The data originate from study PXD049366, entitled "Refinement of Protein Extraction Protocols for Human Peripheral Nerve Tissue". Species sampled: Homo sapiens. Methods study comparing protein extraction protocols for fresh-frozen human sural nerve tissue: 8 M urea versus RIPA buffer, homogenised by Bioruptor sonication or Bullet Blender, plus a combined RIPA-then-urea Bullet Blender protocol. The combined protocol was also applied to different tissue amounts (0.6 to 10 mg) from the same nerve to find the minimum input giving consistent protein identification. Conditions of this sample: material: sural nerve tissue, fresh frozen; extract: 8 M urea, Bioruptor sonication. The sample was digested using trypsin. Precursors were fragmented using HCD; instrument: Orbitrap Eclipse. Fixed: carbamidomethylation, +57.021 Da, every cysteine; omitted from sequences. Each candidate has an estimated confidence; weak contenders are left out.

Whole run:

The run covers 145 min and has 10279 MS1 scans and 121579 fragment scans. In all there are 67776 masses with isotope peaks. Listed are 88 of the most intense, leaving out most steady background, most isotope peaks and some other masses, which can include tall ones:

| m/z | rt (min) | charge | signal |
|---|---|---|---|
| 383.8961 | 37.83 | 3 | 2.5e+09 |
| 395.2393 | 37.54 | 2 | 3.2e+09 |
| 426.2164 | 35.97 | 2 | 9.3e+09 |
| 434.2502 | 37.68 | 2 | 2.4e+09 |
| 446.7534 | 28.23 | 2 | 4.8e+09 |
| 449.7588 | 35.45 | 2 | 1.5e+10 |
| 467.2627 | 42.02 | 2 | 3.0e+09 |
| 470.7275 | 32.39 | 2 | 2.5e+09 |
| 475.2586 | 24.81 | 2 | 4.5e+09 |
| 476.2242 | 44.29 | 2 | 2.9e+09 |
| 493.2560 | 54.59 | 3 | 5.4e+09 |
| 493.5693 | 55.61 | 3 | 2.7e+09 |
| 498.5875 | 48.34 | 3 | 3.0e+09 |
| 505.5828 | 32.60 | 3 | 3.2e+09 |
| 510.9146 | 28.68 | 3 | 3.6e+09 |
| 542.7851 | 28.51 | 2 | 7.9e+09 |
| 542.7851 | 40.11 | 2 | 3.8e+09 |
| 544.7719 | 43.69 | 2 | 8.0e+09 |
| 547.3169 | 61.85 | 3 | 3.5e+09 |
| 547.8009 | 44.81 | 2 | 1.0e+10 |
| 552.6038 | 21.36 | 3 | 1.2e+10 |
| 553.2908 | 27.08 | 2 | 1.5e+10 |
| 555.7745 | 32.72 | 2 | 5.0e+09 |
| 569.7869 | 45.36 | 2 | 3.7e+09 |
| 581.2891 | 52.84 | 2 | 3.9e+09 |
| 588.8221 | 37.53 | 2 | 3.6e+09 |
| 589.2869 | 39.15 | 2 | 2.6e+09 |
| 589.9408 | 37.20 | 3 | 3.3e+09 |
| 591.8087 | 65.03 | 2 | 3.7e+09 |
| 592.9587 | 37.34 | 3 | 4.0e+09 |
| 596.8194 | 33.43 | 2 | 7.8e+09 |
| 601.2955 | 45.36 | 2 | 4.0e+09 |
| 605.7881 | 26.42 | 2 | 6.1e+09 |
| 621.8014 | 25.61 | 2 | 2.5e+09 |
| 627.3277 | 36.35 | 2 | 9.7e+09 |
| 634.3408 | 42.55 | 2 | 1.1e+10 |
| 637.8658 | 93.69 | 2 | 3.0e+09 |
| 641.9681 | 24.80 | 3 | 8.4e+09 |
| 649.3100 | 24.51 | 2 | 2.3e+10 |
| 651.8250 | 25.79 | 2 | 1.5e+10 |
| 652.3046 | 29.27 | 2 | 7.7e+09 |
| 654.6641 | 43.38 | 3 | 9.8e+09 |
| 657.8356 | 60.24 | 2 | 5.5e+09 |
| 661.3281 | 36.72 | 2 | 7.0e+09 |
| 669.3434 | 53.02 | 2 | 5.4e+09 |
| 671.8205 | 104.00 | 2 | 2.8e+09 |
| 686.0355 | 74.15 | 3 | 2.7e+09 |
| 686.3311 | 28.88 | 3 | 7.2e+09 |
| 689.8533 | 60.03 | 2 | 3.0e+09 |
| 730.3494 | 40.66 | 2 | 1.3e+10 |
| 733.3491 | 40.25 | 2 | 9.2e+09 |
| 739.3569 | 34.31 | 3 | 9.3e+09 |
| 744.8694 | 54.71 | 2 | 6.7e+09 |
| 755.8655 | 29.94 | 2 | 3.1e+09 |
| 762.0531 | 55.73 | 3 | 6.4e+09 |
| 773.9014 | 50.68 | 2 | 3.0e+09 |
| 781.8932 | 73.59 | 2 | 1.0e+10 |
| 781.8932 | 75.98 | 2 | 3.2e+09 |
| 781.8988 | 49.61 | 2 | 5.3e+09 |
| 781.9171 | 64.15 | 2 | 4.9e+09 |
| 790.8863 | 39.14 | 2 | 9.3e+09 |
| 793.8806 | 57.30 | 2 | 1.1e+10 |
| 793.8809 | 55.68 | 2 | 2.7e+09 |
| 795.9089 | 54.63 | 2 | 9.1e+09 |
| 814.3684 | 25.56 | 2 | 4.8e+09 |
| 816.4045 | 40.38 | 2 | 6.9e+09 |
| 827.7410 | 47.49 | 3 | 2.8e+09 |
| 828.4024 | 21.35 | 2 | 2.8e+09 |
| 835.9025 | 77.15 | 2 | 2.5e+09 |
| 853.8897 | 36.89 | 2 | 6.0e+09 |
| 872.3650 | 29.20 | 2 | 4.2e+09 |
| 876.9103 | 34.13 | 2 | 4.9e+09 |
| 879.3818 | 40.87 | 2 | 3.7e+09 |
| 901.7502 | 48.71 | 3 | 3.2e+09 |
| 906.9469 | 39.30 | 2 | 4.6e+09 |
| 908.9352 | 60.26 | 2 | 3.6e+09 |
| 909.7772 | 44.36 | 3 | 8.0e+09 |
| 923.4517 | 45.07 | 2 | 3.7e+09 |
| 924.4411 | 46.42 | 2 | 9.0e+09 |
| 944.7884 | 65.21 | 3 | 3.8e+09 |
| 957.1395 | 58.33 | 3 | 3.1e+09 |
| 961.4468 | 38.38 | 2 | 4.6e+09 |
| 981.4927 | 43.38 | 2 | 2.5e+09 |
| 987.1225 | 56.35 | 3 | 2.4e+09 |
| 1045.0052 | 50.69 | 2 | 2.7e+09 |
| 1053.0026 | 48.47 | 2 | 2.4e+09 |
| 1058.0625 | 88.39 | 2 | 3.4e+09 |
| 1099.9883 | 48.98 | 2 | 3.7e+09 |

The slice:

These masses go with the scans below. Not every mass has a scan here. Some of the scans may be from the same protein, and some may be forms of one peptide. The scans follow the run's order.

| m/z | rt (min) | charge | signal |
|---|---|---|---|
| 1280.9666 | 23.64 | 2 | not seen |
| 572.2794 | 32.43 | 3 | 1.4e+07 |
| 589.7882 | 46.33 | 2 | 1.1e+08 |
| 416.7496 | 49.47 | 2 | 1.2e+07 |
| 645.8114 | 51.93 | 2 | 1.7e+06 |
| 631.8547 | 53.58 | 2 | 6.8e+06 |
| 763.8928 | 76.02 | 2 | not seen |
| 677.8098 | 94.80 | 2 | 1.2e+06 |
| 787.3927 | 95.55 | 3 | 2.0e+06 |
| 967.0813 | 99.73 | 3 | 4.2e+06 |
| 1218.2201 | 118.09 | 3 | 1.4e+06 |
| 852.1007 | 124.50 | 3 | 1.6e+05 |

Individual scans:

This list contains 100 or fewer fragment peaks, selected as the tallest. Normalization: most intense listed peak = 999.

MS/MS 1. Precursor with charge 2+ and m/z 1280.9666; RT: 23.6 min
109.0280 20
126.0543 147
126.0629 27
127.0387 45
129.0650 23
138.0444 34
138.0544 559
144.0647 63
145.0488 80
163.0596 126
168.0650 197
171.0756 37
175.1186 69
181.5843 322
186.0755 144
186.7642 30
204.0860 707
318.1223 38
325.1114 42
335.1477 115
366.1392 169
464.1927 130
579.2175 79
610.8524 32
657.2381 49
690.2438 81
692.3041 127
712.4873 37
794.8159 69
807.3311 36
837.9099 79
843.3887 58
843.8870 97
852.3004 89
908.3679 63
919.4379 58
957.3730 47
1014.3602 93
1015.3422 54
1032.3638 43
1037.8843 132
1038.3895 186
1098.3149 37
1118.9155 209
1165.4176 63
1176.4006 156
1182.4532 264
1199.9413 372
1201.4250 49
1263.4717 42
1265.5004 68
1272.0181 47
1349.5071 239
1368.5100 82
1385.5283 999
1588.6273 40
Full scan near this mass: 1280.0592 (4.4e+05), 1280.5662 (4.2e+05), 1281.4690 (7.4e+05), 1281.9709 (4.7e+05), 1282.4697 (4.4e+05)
Peptide candidates:
1) N(+1378.48)CTDIDECR (90%)
Source protein: Fibrillin-1 (FBN1, P35555) (or a close relative)
What each peak is: 138.0544 = HexNAc fragment oxonium | 144.0647 = HexNAc fragment oxonium | 168.0650 = HexNAc-2H2O oxonium | 175.1186 = y1 | 186.0755 = HexNAc-H2O oxonium | 204.0860 = HexNAc oxonium | 318.1223 = y2-NH3 | 335.1477 = y2 | 366.1392 = HexHexNAc oxonium | 464.1927 = y3 | 579.2175 = y4 | 692.3041 = y5 | 794.8159 = Y2^2+ | 807.3311 = y6 | 908.3679 = y7 | 1037.8843 = Y5^2+ | 1038.3895 = Y5^2+ isotope | 1182.4532 = Y0 | 1385.5283 = Y1 | 1588.6273 = Y2

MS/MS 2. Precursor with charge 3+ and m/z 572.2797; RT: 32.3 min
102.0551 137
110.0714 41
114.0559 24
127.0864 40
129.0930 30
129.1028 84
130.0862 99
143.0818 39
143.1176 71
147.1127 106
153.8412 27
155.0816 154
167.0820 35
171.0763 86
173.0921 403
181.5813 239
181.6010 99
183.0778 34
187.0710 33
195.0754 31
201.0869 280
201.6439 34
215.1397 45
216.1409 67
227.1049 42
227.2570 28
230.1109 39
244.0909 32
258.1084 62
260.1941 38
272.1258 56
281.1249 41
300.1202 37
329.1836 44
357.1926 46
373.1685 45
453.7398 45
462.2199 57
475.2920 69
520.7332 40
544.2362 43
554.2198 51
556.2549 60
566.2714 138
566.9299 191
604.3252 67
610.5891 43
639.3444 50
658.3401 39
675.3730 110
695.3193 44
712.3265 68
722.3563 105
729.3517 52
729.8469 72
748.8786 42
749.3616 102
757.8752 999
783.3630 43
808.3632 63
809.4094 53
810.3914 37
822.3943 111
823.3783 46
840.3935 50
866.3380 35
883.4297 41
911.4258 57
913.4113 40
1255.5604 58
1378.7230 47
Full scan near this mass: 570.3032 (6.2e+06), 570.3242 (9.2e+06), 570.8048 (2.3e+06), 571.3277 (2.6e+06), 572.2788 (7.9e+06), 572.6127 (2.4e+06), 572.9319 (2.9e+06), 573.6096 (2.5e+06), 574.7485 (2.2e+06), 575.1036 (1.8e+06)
Peptide candidates:
1) AEAERPEEQAEASGLK (99%)
Source protein: A-kinase anchor protein 12 (AKAP12, Q02952)
What each peak is: 102.0551 = imm E | 129.1028 = y1-H2O | 130.0862 = y1-NH3 | 147.1127 = y1 | 173.0921 = a2 | 183.0778 = b2-H2O | 201.0869 = b2 | 258.1084 = internal EQ | 260.1941 = y2 | 272.1258 = b3 | 329.1836 = y7-H2O^2+ | 475.2920 = y5 | 520.7332 = b9^2+ | 556.2549 = b10^2+ | 566.2714 = parent-H2O^3+ | 604.3252 = y6 | 658.3401 = y7-NH3 | 675.3730 = y7 | 722.3563 = y13^2+ | 748.8786 = y14-H2O^2+ | 749.3616 = y14-NH3^2+ | 757.8752 = y14^2+ | 783.3630 = b7 | 822.3943 = y15^2+

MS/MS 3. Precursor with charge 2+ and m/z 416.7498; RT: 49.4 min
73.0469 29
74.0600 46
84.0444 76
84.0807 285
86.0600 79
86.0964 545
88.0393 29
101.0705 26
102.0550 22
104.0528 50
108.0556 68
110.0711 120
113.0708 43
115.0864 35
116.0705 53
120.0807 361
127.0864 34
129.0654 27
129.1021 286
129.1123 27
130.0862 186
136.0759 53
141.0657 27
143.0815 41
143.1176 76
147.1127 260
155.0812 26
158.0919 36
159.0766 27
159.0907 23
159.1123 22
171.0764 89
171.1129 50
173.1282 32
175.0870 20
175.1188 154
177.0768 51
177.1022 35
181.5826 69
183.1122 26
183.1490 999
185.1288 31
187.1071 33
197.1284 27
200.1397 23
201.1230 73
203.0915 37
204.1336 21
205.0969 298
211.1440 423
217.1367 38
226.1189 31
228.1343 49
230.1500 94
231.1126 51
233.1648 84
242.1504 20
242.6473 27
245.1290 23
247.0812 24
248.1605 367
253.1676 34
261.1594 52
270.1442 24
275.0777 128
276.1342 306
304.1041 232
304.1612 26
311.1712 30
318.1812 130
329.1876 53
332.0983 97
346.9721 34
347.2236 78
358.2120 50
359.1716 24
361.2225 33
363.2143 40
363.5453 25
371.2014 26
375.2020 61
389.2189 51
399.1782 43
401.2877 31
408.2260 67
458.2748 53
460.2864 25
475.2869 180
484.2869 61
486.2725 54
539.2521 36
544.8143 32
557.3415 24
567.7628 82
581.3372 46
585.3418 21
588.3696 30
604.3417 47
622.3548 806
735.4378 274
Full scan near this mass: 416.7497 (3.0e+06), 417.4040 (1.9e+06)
Peptide candidates:
1) PLFGAVTK (99%)
Source protein: Fibrillin-1 (FBN1, P35555)
What each peak is: 74.0600 = imm T | 84.0807 = imm K-NH3 | 86.0964 = imm L/I | 101.0705 = internal GA-CO | 120.0807 = imm F | 129.0654 = internal GA | 129.1021 = y1-H2O | 130.0862 = y1-NH3 | 143.1176 = internal AV-CO | 147.1127 = y1 | 171.1129 = internal AV | 177.1022 = internal FG-CO | 183.1490 = a2 | 201.1230 = y4-NH3^2+ | 205.0969 = internal FG | 211.1440 = b2 | 228.1343 = internal GAV | 230.1500 = y2-H2O | 233.1648 = internal LF-CO | 248.1605 = y2 | 261.1594 = internal LF | 276.1342 = internal FGA | 318.1812 = internal LFG | 358.2120 = b3 | 375.2020 = internal FGAV | 389.2189 = internal LFGA | 458.2748 = a5 | 475.2869 = y5 | 486.2725 = b5 | 557.3415 = a6 | 585.3418 = b6 | 604.3417 = y6-H2O | 622.3548 = y6 | 735.4378 = y7

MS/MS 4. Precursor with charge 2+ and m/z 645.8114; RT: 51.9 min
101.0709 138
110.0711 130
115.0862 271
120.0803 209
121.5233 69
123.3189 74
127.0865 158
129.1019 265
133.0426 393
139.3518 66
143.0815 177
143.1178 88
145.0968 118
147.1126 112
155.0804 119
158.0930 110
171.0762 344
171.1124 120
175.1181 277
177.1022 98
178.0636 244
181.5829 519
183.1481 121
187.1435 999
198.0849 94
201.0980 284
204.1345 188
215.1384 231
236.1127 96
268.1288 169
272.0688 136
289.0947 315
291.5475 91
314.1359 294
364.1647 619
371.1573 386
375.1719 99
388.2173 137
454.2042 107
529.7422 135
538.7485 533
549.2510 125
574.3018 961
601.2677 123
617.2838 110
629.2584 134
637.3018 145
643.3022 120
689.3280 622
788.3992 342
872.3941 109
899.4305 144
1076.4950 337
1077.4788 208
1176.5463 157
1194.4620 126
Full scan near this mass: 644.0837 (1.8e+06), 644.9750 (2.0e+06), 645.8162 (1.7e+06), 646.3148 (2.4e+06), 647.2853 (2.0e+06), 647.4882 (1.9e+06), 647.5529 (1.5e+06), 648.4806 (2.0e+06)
Peptide candidates:
1) TLCQVDPICGK (99%)
Source protein: Fibrillin-1 (FBN1, P35555)
What each peak is: 101.0709 = imm Q | 129.1019 = y1-H2O | 133.0426 = imm C(cam) | 147.1126 = y1 | 187.1435 = a2 | 204.1345 = y2 | 215.1384 = b2 | 289.0947 = internal CQ | 364.1647 = y3 | 375.1719 = b3 | 529.7422 = y9-H2O^2+ | 538.7485 = y9^2+ | 574.3018 = y5 | 637.3018 = parent-NH3^2+ | 689.3280 = y6 | 788.3992 = y7 | 899.4305 = y8-NH3 | 1076.4950 = y9

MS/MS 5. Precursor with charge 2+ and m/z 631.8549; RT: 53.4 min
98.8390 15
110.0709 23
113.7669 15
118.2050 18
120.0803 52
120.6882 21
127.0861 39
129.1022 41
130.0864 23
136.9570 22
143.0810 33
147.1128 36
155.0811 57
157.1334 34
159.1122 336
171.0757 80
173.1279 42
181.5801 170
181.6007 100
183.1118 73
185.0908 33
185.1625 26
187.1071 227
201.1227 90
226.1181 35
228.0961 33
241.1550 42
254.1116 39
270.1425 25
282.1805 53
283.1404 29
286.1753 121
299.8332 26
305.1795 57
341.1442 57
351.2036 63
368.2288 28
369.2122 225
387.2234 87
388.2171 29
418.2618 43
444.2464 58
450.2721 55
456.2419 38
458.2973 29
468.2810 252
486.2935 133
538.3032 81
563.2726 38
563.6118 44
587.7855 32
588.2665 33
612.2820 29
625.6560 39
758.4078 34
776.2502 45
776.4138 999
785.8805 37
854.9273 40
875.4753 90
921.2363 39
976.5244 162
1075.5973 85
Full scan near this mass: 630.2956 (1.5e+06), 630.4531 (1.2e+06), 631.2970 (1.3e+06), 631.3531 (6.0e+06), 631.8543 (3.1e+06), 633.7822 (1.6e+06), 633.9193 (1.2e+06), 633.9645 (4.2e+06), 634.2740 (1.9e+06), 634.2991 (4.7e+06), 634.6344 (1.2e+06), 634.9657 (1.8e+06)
Peptide candidates:
1) SVVASITESLQK with an M+1 precursor (50%)
2) another sequence or form (50%)
Source protein: Isoform 2 of Immunoglobulin superfamily member 22 (IGSF22, Q8N9C0-2), if the peptide is right
What each peak is: 129.1022 = y1-H2O | 130.0864 = y1-NH3 | 147.1128 = y1 | 159.1122 = a2 | 187.1071 = b2 | 286.1753 = b3 | 444.2464 = b5 | 538.3032 = y10^2+ | 976.5244 = y9 | 1075.5973 = y10

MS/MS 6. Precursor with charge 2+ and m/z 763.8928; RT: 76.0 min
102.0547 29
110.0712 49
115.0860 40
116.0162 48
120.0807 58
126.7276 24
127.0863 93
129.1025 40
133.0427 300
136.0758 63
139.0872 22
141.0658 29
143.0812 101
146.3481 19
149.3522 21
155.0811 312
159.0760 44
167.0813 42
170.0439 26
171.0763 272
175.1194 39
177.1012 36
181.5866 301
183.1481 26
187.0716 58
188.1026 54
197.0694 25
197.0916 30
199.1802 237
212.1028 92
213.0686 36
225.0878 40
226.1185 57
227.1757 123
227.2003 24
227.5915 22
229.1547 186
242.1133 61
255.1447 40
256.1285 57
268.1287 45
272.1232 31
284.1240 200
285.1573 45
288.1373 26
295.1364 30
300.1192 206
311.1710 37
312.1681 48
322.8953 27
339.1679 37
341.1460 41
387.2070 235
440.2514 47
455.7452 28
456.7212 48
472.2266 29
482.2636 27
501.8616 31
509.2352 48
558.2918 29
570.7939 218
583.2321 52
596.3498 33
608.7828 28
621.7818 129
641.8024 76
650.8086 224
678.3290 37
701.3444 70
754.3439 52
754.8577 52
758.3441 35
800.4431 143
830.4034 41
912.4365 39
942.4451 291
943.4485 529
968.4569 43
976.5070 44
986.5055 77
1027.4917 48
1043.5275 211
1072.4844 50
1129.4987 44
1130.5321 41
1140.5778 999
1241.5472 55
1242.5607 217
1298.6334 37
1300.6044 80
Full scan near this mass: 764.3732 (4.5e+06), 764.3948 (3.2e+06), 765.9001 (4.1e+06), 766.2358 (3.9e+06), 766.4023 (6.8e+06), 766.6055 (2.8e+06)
Peptide candidates:
1) ILCPGGEGFRPNPI (99%)
Source protein: Fibrillin-1 (FBN1, P35555)
What each peak is: 102.0547 = imm E | 120.0807 = imm F | 133.0427 = imm C(cam) | 199.1802 = a2 | 212.1028 = internal PGG | 227.1757 = b2 | 229.1547 = y2 | 341.1460 = internal PGGE | 387.2070 = b3 | 440.2514 = y4 | 570.7939 = y11^2+ | 596.3498 = y5 | 641.8024 = y12-H2O^2+ | 650.8086 = y12^2+ | 800.4431 = y7 | 986.5055 = y9 | 1043.5275 = y10 | 1140.5778 = y11 | 1298.6334 = b12 | 1300.6044 = y12

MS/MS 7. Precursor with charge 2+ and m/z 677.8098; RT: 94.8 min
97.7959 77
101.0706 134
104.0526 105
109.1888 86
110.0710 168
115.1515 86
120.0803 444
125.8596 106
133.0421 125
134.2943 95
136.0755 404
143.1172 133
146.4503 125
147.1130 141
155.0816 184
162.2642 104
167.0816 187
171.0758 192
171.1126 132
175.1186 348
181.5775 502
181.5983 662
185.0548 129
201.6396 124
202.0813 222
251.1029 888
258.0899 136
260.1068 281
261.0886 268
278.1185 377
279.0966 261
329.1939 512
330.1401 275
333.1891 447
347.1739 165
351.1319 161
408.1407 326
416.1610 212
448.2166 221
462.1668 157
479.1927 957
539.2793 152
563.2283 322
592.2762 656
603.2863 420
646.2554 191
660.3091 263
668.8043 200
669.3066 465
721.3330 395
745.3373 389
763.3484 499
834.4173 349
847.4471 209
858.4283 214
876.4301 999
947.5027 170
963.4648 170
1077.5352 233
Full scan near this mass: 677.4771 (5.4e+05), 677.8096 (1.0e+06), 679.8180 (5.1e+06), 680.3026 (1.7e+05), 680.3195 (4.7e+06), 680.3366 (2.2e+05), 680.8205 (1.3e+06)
Peptide candidates:
1) TGPCFTVISNQM (99%)
Source protein: Fibrillin-1 (FBN1, P35555)
What each peak is: 101.0706 = imm Q | 104.0526 = imm M | 120.0803 = imm F | 133.0421 = imm C(cam) | 260.1068 = y2-H2O | 261.0886 = y2-NH3 | 278.1185 = y2 | 330.1401 = internal SNQ | 416.1610 = b4 | 462.1668 = y4-NH3 | 479.1927 = y4 | 563.2283 = b5 | 592.2762 = y5 | 668.8043 = parent-H2O^2+ | 669.3066 = parent-NH3^2+ | 745.3373 = b7-H2O | 763.3484 = b7 | 858.4283 = b8-H2O | 876.4301 = b8 | 963.4648 = b9

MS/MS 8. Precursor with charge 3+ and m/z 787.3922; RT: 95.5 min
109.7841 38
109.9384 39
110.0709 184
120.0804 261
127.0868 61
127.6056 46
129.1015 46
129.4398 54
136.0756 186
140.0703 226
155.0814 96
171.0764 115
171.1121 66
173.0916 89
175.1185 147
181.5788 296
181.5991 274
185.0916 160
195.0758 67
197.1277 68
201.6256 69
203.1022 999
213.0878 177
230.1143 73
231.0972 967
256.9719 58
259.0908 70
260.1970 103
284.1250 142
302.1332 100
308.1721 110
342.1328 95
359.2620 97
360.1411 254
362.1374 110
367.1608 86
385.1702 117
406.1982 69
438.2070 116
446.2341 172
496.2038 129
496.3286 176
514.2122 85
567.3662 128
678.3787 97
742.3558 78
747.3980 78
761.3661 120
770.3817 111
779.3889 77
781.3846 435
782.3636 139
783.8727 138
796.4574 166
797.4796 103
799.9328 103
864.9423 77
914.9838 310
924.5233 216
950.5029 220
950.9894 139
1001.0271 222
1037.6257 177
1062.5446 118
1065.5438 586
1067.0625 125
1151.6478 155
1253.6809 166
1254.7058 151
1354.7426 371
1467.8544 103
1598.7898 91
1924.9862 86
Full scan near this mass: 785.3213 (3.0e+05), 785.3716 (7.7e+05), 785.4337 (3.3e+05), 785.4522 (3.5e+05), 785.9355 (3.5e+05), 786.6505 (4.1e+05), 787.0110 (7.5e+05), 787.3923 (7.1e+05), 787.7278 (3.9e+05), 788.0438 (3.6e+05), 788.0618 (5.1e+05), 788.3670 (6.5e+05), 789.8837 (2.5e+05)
Peptide candidates:
1) TEETATEMLTSELQTQAHVIK (99%)
Source protein: A-kinase anchor protein 12 (AKAP12, Q02952)
What each peak is: 110.0709 = imm H | 129.1015 = y1-H2O | 155.0814 = internal TA-H2O | 173.0916 = internal TA | 203.1022 = a2 | 213.0878 = b2-H2O | 230.1143 = internal QT | 231.0972 = b2 | 259.0908 = internal EE | 260.1970 = y2 | 284.1250 = internal ETA-H2O | 302.1332 = internal ETA | 308.1721 = internal AHV | 342.1328 = b3-H2O | 359.2620 = y3 | 360.1411 = b3 | 362.1374 = internal TEM | 496.3286 = y4 | 514.2122 = b5-H2O | 567.3662 = y5 | 781.3846 = parent-H2O^3+ | 796.4574 = y7 | 799.9328 = y14^2+ | 914.9838 = y16^2+ | 924.5233 = y8 | 950.5029 = y17^2+ | 1001.0271 = y18^2+ | 1037.6257 = y9 | 1065.5438 = y19^2+ | 1253.6809 = y11 | 1354.7426 = y12

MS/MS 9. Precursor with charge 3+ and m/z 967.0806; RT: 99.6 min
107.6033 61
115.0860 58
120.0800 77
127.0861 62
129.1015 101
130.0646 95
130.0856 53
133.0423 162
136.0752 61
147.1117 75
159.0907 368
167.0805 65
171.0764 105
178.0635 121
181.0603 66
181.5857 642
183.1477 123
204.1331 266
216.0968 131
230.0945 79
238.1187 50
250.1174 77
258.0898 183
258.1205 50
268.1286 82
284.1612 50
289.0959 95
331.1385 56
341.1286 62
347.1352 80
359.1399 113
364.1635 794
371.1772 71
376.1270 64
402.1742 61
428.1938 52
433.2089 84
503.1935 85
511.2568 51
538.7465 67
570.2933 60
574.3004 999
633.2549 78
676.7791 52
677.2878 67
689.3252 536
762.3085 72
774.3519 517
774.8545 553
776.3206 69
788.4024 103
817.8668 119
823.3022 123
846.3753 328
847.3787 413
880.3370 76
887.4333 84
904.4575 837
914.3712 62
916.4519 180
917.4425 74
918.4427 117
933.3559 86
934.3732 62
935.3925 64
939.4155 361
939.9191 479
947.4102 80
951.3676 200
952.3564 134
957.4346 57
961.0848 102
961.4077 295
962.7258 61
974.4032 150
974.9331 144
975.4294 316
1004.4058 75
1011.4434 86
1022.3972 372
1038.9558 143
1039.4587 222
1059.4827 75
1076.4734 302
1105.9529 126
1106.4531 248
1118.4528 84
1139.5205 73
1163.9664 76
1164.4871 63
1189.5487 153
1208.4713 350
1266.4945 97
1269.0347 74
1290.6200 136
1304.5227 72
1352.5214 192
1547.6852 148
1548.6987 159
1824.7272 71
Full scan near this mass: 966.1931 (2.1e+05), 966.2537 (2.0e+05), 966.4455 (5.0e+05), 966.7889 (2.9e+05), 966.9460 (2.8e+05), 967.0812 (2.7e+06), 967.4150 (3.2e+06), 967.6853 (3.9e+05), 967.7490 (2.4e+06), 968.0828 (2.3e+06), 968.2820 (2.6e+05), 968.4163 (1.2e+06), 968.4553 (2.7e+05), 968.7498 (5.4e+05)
Compared with scan 4, this peptide measures about 1608.61 Da heavier. Shared peaks include that scan's y1, y2, y3, y5, y6, y7, y9 and y9^2+.
Peptide candidates:
1) SQCCSSLGAAWGSPCTLCQVDPICGK (99%)
Source protein: Fibrillin-1 (FBN1, P35555)
What each peak is: 129.1015 = y1-H2O | 130.0856 = y1-NH3 | 133.0423 = imm C(cam) | 147.1117 = y1 | 159.0907 = imm W | 204.1331 = y2 | 216.0968 = b2 | 230.0945 = internal PC-CO | 258.0898 = internal PC | 258.1205 = internal AW | 289.0959 = internal QC | 331.1385 = internal WGS | 347.1352 = y3-NH3 | 364.1635 = y3 | 376.1270 = b3 | 402.1742 = internal AWGS | 428.1938 = internal WGSP | 538.7465 = y9^2+ | 574.3004 = y5 | 689.3252 = y6 | 774.3519 = y13^2+ | 774.8545 = y13^2+ isotope | 788.4024 = y7 | 817.8668 = y14^2+ | 823.3022 = b7 | 846.3753 = y15^2+ | 916.4519 = y8 | 933.3559 = b9-H2O | 939.4155 = y16^2+ | 939.9191 = y16^2+ isotope | 951.3676 = b9 | 961.0848 = parent-H2O^3+ | 961.4077 = parent-NH3^3+ | 974.9331 = y17^2+ | 975.4294 = y17^2+ isotope | 1022.3972 = b10 | 1038.9558 = y19^2+ | 1039.4587 = y19^2+ isotope | 1076.4734 = y9 | 1189.5487 = y10 | 1208.4713 = b11 | 1290.6200 = y11 | 1352.5214 = b13 | 1547.6852 = y13 | 1548.6987 = y13 isotope

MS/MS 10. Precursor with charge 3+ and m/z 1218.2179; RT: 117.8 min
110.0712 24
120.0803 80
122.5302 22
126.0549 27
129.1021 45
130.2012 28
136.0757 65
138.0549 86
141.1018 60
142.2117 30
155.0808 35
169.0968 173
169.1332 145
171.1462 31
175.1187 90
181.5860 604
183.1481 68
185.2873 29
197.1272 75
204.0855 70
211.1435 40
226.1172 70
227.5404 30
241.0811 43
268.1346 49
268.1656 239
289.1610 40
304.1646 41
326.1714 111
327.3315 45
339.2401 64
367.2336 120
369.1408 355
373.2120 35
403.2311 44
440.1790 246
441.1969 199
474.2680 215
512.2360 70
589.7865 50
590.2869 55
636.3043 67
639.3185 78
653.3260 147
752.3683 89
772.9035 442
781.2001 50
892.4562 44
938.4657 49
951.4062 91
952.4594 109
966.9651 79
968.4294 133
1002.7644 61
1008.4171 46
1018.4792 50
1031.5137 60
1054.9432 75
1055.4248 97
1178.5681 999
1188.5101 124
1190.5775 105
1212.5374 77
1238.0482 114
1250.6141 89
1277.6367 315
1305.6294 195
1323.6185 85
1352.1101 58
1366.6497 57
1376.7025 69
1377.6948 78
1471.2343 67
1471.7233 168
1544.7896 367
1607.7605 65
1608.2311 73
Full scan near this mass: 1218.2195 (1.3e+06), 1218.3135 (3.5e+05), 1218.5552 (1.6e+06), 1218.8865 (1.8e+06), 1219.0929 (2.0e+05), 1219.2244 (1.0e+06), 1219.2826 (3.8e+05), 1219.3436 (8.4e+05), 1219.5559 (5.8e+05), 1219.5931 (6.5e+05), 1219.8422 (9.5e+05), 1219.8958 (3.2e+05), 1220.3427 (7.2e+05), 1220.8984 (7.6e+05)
Peptide candidates:
1) (-17.03)-QEQAPVEDAGPTGANEDDSDVPAVVPLSEYDAVER (99%)
Source protein: A-kinase anchor protein 12 (AKAP12, Q02952)
What each peak is: 136.0757 = imm Y | 141.1018 = internal AP-CO | 155.0808 = internal GP | 169.0968 = internal AP | 169.1332 = internal PV-CO | 175.1187 = y1 | 183.1481 = internal PL-CO | 197.1272 = internal PV | 211.1435 = internal PL | 226.1172 = internal AGP | 241.0811 = b2 | 268.1656 = internal APV | 304.1646 = y2 | 326.1714 = internal PVE | 367.2336 = internal VPAV | 369.1408 = b3 | 403.2311 = y3 | 440.1790 = b4 | 441.1969 = y7^2+ | 474.2680 = y4 | 512.2360 = internal PVEDA | 589.7865 = y10^2+ | 590.2869 = y10^2+ isotope | 636.3043 = b6 | 639.3185 = y11^2+ | 752.3683 = y6 | 772.9035 = y14^2+ | 951.4062 = b9 | 968.4294 = y8 | 1008.4171 = b10 | 1178.5681 = y10 | 1188.5101 = b12-H2O | 1212.5374 = parent-NH3^3+ | 1277.6367 = y11 | 1376.7025 = y12 | 1377.6948 = y12 isotope | 1544.7896 = y14

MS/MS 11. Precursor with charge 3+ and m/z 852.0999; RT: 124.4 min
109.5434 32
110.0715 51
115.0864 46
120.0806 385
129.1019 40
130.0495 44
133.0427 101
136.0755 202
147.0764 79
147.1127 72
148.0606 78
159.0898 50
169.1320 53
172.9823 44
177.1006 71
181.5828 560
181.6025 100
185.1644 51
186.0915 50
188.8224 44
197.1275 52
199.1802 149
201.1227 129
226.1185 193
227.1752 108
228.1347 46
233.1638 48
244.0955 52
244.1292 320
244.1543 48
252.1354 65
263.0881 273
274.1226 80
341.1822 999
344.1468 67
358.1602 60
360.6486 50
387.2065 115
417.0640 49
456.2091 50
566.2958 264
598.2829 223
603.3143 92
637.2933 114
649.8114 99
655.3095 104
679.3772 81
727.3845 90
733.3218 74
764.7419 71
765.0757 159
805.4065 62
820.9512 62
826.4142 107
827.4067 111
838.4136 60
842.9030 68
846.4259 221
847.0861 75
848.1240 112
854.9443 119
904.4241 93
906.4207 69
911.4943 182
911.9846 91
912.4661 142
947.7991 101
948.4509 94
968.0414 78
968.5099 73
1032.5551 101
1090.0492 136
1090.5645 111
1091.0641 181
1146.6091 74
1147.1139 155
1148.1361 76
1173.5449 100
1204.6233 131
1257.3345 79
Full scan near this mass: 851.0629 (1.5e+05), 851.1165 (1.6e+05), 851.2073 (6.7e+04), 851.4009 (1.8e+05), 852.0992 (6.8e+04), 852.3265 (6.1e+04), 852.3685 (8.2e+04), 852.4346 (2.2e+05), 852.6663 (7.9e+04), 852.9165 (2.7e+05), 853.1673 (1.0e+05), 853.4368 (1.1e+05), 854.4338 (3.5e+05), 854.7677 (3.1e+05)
Peptide candidates:
1) ILCPGGEGFRPNPITVILEDIDE (99%)
Source protein: Fibrillin-1 (FBN1, P35555)
What each peak is: 120.0806 = imm F | 130.0495 = y1-H2O | 133.0427 = imm C(cam) | 148.0606 = y1 | 199.1802 = a2 | 227.1752 = b2 | 263.0881 = y2 | 344.1468 = internal DID | 358.1602 = y3-H2O | 387.2065 = b3 | 649.8114 = b12^2+ | 733.3218 = y6 | 805.4065 = b15^2+ | 846.4259 = y7 | 854.9443 = b16^2+ | 911.4943 = b17^2+ | 968.0414 = b18^2+ | 1032.5551 = b19^2+ | 1090.0492 = b20^2+ | 1146.6091 = b21^2+ | 1147.1139 = b21^2+ isotope

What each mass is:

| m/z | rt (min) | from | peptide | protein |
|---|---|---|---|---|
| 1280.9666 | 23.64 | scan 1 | N(+1378.48)CTDIDECR | FBN1 (or a close relative) |
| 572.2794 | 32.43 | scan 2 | AEAERPEEQAEASGLK | AKAP12 |
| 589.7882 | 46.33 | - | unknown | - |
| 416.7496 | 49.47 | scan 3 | PLFGAVTK | FBN1 |
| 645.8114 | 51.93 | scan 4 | TLCQVDPICGK | FBN1 |
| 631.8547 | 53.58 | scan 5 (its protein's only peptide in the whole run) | SVVASITESLQK with an M+1 precursor (uncertain) | IGSF22, if the peptide is right (rests on one peptide) |
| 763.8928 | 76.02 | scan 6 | ILCPGGEGFRPNPI | FBN1 |
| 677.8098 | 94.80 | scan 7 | TGPCFTVISNQM | FBN1 |
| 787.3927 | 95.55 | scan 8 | TEETATEMLTSELQTQAHVIK | AKAP12 |
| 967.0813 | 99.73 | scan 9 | SQCCSSLGAAWGSPCTLCQVDPICGK | FBN1 |
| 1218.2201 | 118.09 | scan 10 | (-17.03)-QEQAPVEDAGPTGANEDDSDVPAVVPLSEYDAVER | AKAP12 |
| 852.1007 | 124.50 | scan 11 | ILCPGGEGFRPNPITVILEDIDE | FBN1 |

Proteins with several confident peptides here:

- Scans 1, 3, 4, 6, 7, 9 and 11: 7 peptides of Fibrillin-1 (FBN1, P35555). These scans cover residues 183-194, 673-680, 873-898, 1067-1075 and 1587-1609 of its 2871 residues. 1 of the peptides could also come from a close relative.
- Scans 2, 8 and 10: 3 peptides of A-kinase anchor protein 12 (AKAP12, Q02952). These scans cover residues 823-857, 1072-1087 and 1564-1584 of its 1782 residues.